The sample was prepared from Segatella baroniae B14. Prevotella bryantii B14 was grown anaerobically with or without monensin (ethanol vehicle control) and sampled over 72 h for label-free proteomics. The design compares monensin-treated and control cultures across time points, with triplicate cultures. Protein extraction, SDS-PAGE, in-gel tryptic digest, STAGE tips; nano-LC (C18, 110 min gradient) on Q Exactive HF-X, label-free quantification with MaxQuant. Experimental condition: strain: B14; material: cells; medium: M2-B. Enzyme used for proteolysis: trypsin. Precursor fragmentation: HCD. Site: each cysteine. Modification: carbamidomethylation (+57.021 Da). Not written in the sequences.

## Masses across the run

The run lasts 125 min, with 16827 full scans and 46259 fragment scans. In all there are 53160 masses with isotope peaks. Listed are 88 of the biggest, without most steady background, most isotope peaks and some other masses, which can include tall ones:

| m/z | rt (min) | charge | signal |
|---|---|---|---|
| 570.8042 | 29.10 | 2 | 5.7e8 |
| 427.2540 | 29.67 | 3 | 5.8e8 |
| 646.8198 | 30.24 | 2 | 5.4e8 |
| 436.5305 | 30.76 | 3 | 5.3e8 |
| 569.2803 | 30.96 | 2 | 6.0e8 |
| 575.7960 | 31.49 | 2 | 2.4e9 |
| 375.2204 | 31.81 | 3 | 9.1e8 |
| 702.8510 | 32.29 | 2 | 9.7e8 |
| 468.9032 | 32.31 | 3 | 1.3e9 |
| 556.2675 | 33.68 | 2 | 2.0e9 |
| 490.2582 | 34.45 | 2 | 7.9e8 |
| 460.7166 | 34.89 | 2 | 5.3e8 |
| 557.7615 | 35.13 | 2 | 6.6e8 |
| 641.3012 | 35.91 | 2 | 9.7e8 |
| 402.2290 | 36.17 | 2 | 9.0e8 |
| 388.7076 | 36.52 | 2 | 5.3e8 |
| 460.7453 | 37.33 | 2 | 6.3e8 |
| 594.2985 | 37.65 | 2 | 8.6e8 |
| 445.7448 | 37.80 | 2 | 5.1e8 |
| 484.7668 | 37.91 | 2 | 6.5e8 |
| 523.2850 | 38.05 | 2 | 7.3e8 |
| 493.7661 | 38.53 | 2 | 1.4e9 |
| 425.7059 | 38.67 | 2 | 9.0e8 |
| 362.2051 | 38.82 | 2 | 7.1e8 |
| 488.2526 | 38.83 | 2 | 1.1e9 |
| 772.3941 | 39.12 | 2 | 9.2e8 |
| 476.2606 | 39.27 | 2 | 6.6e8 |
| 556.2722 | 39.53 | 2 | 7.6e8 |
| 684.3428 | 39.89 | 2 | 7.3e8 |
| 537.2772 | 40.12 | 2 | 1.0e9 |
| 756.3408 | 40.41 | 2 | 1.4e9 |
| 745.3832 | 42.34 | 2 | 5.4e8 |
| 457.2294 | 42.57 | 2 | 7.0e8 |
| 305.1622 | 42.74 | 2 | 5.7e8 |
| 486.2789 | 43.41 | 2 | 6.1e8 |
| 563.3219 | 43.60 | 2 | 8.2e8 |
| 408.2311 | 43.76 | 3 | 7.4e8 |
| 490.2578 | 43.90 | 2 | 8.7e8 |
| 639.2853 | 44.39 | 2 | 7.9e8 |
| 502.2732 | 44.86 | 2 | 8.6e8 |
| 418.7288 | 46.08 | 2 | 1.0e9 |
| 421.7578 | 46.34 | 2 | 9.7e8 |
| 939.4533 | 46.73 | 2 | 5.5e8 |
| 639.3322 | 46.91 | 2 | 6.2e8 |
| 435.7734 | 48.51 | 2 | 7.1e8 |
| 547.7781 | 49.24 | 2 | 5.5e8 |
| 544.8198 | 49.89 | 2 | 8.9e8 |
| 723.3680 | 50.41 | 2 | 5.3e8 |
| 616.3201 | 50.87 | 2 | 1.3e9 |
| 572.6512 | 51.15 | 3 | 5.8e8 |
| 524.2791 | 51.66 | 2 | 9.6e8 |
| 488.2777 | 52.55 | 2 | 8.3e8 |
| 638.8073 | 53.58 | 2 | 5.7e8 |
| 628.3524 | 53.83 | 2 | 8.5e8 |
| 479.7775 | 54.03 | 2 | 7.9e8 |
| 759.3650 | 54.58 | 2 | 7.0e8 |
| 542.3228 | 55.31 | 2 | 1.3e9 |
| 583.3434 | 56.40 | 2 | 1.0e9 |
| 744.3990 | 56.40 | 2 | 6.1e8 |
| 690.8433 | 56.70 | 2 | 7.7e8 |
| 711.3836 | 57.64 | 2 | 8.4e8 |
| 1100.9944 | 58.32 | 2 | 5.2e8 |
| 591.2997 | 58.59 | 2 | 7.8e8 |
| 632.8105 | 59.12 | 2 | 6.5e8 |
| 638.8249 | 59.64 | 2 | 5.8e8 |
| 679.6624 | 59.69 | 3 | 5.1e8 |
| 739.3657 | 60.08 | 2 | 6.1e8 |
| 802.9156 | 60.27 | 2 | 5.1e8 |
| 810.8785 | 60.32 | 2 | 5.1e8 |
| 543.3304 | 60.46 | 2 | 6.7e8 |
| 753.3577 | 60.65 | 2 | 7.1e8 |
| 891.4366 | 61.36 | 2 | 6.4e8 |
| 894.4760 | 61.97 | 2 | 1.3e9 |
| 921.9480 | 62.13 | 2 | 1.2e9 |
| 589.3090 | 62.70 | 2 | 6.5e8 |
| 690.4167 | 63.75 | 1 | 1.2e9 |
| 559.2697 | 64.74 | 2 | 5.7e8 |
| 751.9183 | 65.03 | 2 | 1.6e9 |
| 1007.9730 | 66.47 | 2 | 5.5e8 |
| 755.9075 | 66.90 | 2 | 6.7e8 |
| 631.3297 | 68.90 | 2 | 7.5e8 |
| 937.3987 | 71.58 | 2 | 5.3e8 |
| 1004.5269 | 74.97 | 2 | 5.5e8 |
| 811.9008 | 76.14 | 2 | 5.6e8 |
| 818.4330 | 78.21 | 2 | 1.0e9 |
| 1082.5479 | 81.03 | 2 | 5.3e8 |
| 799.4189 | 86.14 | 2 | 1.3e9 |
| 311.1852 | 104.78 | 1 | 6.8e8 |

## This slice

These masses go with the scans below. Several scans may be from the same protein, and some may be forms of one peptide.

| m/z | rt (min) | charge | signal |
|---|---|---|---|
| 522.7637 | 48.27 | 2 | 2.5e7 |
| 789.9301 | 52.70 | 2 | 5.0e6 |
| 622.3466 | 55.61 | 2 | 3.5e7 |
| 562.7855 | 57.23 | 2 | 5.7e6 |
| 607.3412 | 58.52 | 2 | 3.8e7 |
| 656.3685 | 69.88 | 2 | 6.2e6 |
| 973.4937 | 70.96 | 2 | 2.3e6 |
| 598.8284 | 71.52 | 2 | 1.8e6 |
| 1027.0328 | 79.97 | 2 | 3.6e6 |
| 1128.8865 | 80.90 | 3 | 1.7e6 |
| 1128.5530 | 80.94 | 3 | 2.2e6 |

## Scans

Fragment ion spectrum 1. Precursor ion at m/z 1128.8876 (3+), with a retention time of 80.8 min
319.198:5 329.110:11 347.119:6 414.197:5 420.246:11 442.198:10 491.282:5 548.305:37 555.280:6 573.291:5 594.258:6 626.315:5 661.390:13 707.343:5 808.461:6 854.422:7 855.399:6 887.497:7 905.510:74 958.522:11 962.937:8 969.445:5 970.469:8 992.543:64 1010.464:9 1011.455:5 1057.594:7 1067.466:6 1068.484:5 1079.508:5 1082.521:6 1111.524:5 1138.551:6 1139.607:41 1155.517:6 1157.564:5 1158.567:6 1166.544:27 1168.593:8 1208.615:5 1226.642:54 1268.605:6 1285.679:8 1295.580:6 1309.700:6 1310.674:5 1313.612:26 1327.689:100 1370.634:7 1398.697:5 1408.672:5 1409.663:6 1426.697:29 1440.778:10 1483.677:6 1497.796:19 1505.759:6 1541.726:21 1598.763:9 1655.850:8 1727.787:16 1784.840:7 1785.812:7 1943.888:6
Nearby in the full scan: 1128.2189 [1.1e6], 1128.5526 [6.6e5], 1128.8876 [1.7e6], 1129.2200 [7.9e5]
Marked peaks: [(319.198, "y3"), (420.246, "y4"), (491.282, "y5"), (548.305, "y6"), (661.390, "y7"), (808.461, "y8"), (905.510, "y9"), (992.543, "y10"), (1139.607, "y11"), (1226.642, "y12"), (1327.689, "y13"), (1440.778, "y14"), (1497.796, "y15"), (347.119, "b4"), (573.291, "b6"), (1010.464, "b10"), (1166.544, "b12"), (1313.612, "b13"), (1426.697, "b14"), (1541.726, "b15"), (1727.787, "b17"), (887.497, "y9-H2O"), (1310.674, "y13-NH3"), (970.469, "y20-NH3^2"), (329.110, "b4-H2O"), (442.198, "b5-H2O"), (555.280, "b6-H2O"), (626.315, "b7-H2O"), (1409.663, "b14-NH3"), (962.937, "b20-H2O^2"), (1138.551, "a12"), (1398.697, "a14"), (414.197, "int(LAND)")]
Leading candidate: SDGSILANDHGVFIDGEGTGITSFSPFIGATTAK as its M+2 isotope (0.99)

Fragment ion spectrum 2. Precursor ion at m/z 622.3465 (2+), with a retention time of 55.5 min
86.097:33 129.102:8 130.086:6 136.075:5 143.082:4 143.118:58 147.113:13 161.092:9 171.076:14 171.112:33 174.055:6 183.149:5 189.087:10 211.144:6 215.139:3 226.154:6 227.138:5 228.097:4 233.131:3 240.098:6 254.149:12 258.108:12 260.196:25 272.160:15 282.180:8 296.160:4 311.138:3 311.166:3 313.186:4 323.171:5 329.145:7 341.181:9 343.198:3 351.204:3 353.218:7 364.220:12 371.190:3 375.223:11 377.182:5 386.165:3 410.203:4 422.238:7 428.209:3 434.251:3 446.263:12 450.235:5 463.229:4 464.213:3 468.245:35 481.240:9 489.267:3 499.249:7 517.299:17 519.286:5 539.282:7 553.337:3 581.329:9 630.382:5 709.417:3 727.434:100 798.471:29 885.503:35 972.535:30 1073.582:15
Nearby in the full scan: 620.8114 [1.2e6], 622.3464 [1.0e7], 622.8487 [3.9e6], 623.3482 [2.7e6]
Marked peaks: [(147.113, "y1"), (260.196, "y2"), (375.223, "y3"), (446.263, "y4"), (517.299, "y5"), (630.382, "y6"), (727.434, "y7"), (364.220, "y7^2"), (798.471, "y8"), (885.503, "y9"), (972.535, "y10"), (1073.582, "y11"), (171.112, "b2"), (272.160, "b3"), (129.102, "y1-H2O"), (130.086, "y1-NH3"), (709.417, "y7-H2O"), (434.251, "y9-H2O^2"), (254.149, "b3-H2O"), (341.181, "b4-H2O"), (428.209, "b5-H2O"), (499.249, "b6-H2O"), (143.118, "a2"), (143.082, "int(AA)"), (161.092, "int(TS-CO)"), (171.076, "int(TS-H2O)"), (183.149, "int(PL-CO)"), (189.087, "int(TS)"), (211.144, "int(PL)"), (215.139, "int(LT)"), (258.108, "int(AAD)"), (282.180, "int(APL)"), (353.218, "int(APLA)"), (371.190, "int(LAAD)"), (468.245, "int(PLAAD)"), (581.329, "int(PLAADI)"), (86.097, "immonium L/I")]
Leading candidate: GLTSSAPLAADIK (0.99)

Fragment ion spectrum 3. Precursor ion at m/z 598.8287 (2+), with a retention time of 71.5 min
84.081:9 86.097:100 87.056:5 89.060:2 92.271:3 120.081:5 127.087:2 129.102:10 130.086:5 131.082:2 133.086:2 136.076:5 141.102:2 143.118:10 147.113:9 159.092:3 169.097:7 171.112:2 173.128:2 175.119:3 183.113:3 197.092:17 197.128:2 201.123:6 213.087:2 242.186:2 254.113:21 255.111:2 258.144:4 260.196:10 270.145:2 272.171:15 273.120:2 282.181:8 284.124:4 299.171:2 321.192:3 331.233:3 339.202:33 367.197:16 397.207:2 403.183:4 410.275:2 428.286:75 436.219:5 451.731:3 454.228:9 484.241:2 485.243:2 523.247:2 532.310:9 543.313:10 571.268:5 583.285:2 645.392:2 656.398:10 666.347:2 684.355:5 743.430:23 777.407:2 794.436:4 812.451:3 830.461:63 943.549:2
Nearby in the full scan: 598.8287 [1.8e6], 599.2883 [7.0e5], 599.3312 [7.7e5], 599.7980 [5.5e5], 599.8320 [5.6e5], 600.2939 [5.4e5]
Marked peaks: [(147.113, "y1"), (260.196, "y2"), (331.233, "y3"), (428.286, "y4"), (543.313, "y5"), (656.398, "y6"), (743.430, "y7"), (830.461, "y8"), (943.549, "y9"), (197.092, "b2"), (254.113, "b3"), (367.197, "b4"), (454.228, "b5"), (129.102, "y1-H2O"), (130.086, "y1-NH3"), (242.186, "y2-H2O"), (410.275, "y4-H2O"), (812.451, "y8-H2O"), (436.219, "b5-H2O"), (523.247, "b6-H2O"), (169.097, "a2"), (339.202, "a4"), (143.118, "int(GI-CO)"), (171.112, "int(GI)"), (173.128, "int(IS-CO)"), (183.113, "int(IS-H2O)"), (201.123, "int(IS)"), (213.087, "int(DP)"), (258.144, "int(GIS)"), (282.181, "int(PAL)"), (284.124, "int(DPA)"), (397.207, "int(LDPA)"), (403.183, "int(SSLD)"), (84.081, "immonium K-NH3"), (86.097, "immonium L/I")]
Leading candidate: VN[Ammonia-loss]GISSLDPALK (0.75)

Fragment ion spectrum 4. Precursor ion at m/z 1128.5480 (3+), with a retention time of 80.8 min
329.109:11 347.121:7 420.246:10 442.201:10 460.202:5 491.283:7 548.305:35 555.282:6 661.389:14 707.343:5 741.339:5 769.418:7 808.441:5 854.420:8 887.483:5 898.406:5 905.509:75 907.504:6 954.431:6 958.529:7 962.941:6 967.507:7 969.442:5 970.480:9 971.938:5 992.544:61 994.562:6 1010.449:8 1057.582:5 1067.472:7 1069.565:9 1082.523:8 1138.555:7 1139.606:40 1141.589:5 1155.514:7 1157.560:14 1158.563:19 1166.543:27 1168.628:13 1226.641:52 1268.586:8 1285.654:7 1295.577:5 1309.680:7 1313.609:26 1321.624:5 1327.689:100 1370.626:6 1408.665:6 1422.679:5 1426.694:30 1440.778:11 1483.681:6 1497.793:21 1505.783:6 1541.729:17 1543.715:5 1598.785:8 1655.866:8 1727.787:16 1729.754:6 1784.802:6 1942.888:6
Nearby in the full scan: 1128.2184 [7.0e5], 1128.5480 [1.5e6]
Marked peaks: [(420.246, "y4"), (491.283, "y5"), (548.305, "y6"), (661.389, "y7"), (905.509, "y9"), (992.544, "y10"), (1139.606, "y11"), (1226.641, "y12"), (1327.689, "y13"), (1440.778, "y14"), (1497.793, "y15"), (1655.866, "y17"), (347.121, "b4"), (460.202, "b5"), (1010.449, "b10"), (1067.472, "b11"), (1166.543, "b12"), (1313.609, "b13"), (1426.694, "b14"), (1541.729, "b15"), (1727.787, "b17"), (1784.802, "b18"), (1942.888, "b20"), (971.938, "b20^2"), (1309.680, "y13-H2O"), (970.480, "y20-NH3^2"), (329.109, "b4-H2O"), (555.282, "b6-H2O"), (741.339, "b8-NH3"), (962.941, "b20-H2O^2"), (1138.555, "a12")]
Leading candidate: SDGSILANDHGVFIDGEGTGITSFSPFIGATTAK as its M+1 isotope (0.99)

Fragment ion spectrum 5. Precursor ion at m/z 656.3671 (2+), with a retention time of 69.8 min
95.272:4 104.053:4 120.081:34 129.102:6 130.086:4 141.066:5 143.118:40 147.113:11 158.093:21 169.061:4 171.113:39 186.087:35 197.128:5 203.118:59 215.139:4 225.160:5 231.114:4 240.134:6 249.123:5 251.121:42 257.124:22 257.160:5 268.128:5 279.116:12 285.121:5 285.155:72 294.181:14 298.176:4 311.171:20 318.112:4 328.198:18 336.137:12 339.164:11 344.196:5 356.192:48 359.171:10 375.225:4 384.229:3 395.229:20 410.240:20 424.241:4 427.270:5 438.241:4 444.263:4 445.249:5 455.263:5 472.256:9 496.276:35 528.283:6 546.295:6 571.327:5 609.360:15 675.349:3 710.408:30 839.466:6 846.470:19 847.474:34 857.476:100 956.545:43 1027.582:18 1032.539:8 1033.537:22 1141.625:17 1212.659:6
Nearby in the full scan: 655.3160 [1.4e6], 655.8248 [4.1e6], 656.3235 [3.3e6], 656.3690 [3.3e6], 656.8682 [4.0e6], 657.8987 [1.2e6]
Marked peaks: [(147.113, "y1"), (294.181, "y2"), (395.229, "y3"), (496.276, "y4"), (609.360, "y5"), (710.408, "y6"), (857.476, "y7"), (956.545, "y8"), (1027.582, "y9"), (1141.625, "y10"), (1212.659, "y11"), (171.113, "b2"), (285.155, "b3"), (356.192, "b4"), (455.263, "b5"), (129.102, "y1-H2O"), (130.086, "y1-NH3"), (839.466, "y7-H2O"), (268.128, "b3-NH3"), (339.164, "b4-NH3"), (143.118, "a2"), (257.160, "a3"), (328.198, "a4"), (158.093, "int(AN-CO)"), (186.087, "int(AN)"), (197.128, "int(TI-H2O)"), (215.139, "int(TI)"), (231.114, "int(FT-H2O)"), (249.123, "int(FT)"), (257.124, "int(ANA)"), (120.081, "immonium F")]
Leading candidate: VANAVFTITTFK (0.99)
Looks chimeric with: FMGEPFNLVEK (2+, m/z 655.82): b2 279.116, b3 336.137, y3 375.225, y7 846.470, y9 1032.539

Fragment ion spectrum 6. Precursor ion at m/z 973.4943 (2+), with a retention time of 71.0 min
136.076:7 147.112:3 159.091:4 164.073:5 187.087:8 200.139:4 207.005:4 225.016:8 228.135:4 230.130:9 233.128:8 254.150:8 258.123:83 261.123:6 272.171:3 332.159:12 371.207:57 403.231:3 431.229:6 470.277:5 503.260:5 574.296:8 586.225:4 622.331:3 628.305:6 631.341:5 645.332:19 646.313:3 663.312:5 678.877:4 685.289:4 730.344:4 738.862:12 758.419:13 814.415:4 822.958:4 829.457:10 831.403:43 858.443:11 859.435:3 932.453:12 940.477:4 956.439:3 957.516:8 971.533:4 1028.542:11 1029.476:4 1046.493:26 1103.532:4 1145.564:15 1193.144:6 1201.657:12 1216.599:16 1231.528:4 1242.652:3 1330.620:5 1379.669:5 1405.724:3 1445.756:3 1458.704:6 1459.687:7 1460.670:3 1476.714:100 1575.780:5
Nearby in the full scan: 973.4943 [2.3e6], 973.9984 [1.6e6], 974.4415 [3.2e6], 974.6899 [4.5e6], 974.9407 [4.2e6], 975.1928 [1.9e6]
Marked peaks: [(147.112, "y1"), (663.312, "y5"), (831.403, "y7"), (932.453, "y8"), (1046.493, "y9"), (1145.564, "y10"), (1216.599, "y11"), (1379.669, "y12"), (1476.714, "y13"), (738.862, "y13^2"), (1575.780, "y14"), (258.123, "b2"), (371.207, "b3"), (470.277, "b4"), (1458.704, "y13-H2O"), (1459.687, "y13-NH3"), (730.344, "y13-NH3^2"), (230.130, "a2"), (233.128, "int(PY-CO)"), (261.123, "int(PY)"), (332.159, "int(PYA)"), (431.229, "int(VPYA)"), (586.225, "int(PACQE)"), (136.076, "immonium Y"), (159.091, "immonium W")]
Leading candidate: AWLVPYAVNTPACQEVK (0.99)

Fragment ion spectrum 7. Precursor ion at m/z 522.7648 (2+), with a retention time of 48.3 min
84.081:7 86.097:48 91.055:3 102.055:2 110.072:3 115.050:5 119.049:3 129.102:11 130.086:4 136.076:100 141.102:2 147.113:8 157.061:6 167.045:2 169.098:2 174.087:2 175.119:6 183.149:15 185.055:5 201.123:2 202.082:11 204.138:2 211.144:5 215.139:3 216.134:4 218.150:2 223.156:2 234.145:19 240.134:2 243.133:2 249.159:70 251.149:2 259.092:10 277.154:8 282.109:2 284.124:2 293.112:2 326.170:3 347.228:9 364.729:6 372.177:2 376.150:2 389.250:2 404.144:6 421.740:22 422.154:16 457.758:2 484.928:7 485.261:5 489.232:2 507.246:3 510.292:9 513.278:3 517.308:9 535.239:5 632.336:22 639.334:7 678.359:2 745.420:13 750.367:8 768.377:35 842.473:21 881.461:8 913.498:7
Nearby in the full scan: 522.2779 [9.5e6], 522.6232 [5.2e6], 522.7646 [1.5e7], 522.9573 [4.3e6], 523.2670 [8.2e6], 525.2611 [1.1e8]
Marked peaks: [(147.113, "y1"), (234.145, "y2"), (347.228, "y3"), (510.292, "y4"), (639.334, "y5"), (768.377, "y6"), (881.461, "y7"), (277.154, "b2"), (535.239, "b4"), (129.102, "y1-H2O"), (130.086, "y1-NH3"), (216.134, "y2-H2O"), (750.367, "y6-H2O"), (249.159, "a2"), (507.246, "a4"), (201.123, "int(IS)"), (215.139, "int(IE-CO)"), (243.133, "int(IE)"), (259.092, "int(EE)"), (293.112, "int(EY)"), (372.177, "int(IEE)"), (404.144, "int(EEY-H2O)"), (422.154, "int(EEY)"), (84.081, "immonium K-NH3"), (86.097, "immonium L/I"), (102.055, "immonium E"), (136.076, "immonium Y")]
Leading candidate: YIEEYISK (0.99)

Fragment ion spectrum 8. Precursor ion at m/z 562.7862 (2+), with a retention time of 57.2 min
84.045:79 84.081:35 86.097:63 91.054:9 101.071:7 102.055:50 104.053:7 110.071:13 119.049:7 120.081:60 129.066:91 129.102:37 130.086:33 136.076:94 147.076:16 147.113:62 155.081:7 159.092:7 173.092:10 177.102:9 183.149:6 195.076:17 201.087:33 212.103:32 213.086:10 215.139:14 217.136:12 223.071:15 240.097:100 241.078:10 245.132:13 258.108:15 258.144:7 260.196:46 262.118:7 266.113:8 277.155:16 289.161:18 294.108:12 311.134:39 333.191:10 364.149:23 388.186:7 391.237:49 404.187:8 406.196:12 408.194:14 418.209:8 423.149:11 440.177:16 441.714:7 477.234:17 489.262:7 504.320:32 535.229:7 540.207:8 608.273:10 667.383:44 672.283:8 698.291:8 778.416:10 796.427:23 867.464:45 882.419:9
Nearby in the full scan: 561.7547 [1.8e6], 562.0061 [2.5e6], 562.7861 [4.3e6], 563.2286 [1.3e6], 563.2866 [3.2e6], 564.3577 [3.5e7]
Marked peaks: [(147.113, "y1"), (260.196, "y2"), (391.237, "y3"), (504.320, "y4"), (667.383, "y5"), (796.427, "y6"), (867.464, "y7"), (258.108, "b2"), (129.102, "y1-H2O"), (130.086, "y1-NH3"), (778.416, "y6-H2O"), (489.262, "y8-H2O^2"), (240.097, "b2-H2O"), (311.134, "b3-H2O"), (440.177, "b4-H2O"), (102.055, "a1"), (173.092, "int(AE-CO)"), (201.087, "int(AE)"), (217.136, "int(LM-CO)"), (245.132, "int(LM)"), (277.155, "int(YL)"), (364.149, "int(AEY)"), (388.186, "int(EYL-H2O)"), (406.196, "int(EYL)"), (408.194, "int(YLM)"), (477.234, "int(AEYL)"), (84.045, "immonium E-H2O"), (84.081, "immonium K-NH3"), (86.097, "immonium L/I"), (101.071, "immonium Q"), (104.053, "immonium M"), (136.076, "immonium Y")]
Leading candidate: EQAEYLMLK (0.99)

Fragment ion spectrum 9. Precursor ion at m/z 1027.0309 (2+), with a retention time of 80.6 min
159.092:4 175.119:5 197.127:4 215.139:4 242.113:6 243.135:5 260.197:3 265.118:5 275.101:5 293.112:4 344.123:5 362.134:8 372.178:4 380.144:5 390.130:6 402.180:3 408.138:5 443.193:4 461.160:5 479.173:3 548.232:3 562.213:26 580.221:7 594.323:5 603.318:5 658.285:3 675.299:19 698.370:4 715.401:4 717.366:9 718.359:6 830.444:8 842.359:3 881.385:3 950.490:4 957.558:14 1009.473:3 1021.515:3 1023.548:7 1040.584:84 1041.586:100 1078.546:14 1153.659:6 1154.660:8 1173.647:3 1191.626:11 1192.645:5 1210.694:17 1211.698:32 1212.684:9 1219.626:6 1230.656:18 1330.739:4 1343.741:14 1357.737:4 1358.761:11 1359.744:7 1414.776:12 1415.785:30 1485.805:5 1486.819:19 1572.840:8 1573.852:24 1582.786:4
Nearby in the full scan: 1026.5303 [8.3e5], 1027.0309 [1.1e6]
Marked peaks: [(594.323, "y5"), (950.490, "y8"), (1021.515, "y9"), (1078.546, "y10"), (1191.626, "y11"), (1582.786, "y14"), (243.135, "b2"), (372.178, "b3"), (1173.647, "y11-H2O"), (215.139, "a2")]
Leading candidate: ELEVDYIIGANELYNVAK (0.90)
Looks chimeric with: EYSVSAGFGIPIINSINNR (2+, m/z 1026.03): y1 175.119, b2 293.112, b3 380.144, y5 603.318, y7 830.444, y9 1040.584, y10 1153.659, y13 1414.776, y14 1485.805, y15 1572.840

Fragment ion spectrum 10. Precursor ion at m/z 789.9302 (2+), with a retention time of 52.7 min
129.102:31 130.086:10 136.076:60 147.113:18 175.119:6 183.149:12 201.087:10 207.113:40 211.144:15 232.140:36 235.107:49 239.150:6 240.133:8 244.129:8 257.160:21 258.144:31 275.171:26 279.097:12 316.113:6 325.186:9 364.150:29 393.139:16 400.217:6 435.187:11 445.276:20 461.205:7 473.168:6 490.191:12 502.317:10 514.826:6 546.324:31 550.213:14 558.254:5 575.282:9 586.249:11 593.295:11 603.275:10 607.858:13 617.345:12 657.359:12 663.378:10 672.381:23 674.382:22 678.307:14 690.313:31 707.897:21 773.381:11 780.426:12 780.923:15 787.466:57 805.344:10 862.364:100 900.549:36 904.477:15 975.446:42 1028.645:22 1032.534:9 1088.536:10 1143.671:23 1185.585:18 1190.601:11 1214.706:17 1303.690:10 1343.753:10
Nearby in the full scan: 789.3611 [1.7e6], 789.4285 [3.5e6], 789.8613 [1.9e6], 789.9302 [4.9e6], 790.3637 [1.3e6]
Marked peaks: [(147.113, "y1"), (275.171, "y2"), (445.276, "y4"), (546.324, "y5"), (674.382, "y6"), (787.466, "y7"), (900.549, "y8"), (1028.645, "y9"), (514.826, "y9^2"), (1143.671, "y10"), (1214.706, "y11"), (607.858, "y11^2"), (1343.753, "y12"), (672.381, "y12^2"), (707.897, "y13^2"), (235.107, "b2"), (364.150, "b3"), (435.187, "b4"), (550.213, "b5"), (678.307, "b6"), (904.477, "b8"), (1032.534, "b9"), (1190.601, "b11"), (1303.690, "b12"), (129.102, "y1-H2O"), (130.086, "y1-NH3"), (257.160, "y2-H2O"), (258.144, "y2-NH3"), (657.359, "y6-NH3"), (663.378, "y12-H2O^2"), (773.381, "b7-H2O"), (207.113, "a2"), (780.426, "prec-H2O^2"), (780.923, "prec-NH3^2"), (201.087, "int(AE)"), (244.129, "int(DK)"), (316.113, "int(EAD)"), (400.217, "int(LQTG)"), (136.076, "immonium Y")]
Leading candidate: YAEADKILQTGIQK as its M+1 isotope (0.99)

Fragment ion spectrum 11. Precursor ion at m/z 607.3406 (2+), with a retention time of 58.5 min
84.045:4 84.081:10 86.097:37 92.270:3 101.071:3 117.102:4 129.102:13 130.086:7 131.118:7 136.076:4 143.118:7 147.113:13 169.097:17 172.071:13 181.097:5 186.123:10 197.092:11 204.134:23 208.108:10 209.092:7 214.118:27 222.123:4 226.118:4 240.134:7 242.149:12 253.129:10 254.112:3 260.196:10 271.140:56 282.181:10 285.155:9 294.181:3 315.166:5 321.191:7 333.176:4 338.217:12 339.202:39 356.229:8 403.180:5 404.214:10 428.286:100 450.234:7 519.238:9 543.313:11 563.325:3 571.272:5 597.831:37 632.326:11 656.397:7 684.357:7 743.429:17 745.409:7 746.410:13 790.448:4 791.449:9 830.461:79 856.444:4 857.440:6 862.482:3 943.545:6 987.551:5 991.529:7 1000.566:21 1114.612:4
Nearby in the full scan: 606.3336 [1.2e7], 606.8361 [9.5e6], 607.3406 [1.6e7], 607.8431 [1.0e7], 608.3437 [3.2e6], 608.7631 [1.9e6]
Marked peaks: [(147.113, "y1"), (260.196, "y2"), (428.286, "y4"), (543.313, "y5"), (656.397, "y6"), (743.429, "y7"), (830.461, "y8"), (943.545, "y9"), (1000.566, "y10"), (1114.612, "y11"), (214.118, "b2"), (271.140, "b3"), (129.102, "y1-H2O"), (130.086, "y1-NH3"), (197.092, "b2-NH3"), (253.129, "b3-H2O"), (254.112, "b3-NH3"), (186.123, "a2"), (169.097, "int(PA)"), (172.071, "int(NG)"), (282.181, "int(PAL)"), (285.155, "int(NGI)"), (403.180, "int(SSLD)"), (84.081, "immonium K-NH3"), (86.097, "immonium L/I")]
Leading candidate: VNGISSLDPALK (0.99)
Looks chimeric with: QPLQLLDAEGK (2+, m/z 606.33): y2 204.134, b2 226.118, y3 333.176, b3 339.202, y4 404.214, y5 519.238, y6 632.326, y7 745.409

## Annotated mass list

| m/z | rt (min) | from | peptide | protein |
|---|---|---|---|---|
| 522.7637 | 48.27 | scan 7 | YIEEYISK | Tetratricopeptide repeat domain protein (D8DYV1) |
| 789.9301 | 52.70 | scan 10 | YAEADKILQTGIQK as its M+1 isotope | Tetratricopeptide repeat domain protein (D8DYV1) |
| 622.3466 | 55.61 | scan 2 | GLTSSAPLAADIK | Tetratricopeptide repeat domain protein (D8DYV1) |
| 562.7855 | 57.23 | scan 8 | EQAEYLMLK | Tetratricopeptide repeat domain protein (D8DYV1) |
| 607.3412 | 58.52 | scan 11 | VNGISSLDPALK | Tetratricopeptide repeat domain protein (D8DYV1) |
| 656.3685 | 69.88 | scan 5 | VANAVFTITTFK | Tetratricopeptide repeat domain protein (D8DYV1) |
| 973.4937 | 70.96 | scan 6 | AWLVPYAVNTPACQEVK | Tetratricopeptide repeat domain protein (D8DYV1) |
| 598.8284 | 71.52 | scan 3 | VN[Ammonia-loss]GISSLDPALK (uncertain) | Tetratricopeptide repeat domain protein (D8DYV1), if the peptide is right |
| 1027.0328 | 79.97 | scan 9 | ELEVDYIIGANELYNVAK | Tetratricopeptide repeat domain protein (D8DYV1) |
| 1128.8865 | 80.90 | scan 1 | SDGSILANDHGVFIDGEGTGITSFSPFIGATTAK as its M+2 isotope | Tetratricopeptide repeat domain protein (D8DYV1) |
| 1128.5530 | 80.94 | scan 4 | SDGSILANDHGVFIDGEGTGITSFSPFIGATTAK as its M+1 isotope | Tetratricopeptide repeat domain protein (D8DYV1) |

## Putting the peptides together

- Scans 1, 2, 4, 5, 6, 7, 8, 9, 10 and 11: 9 peptides of Tetratricopeptide repeat domain protein (PBR_2596, D8DYV1, Segatella baroniae). These scans cover residues 29-74, 82-99, 104-116, 121-137, 199-210, 244-251, 261-269 and 272-285 of its 557 residues. Scan 3 may belong here too.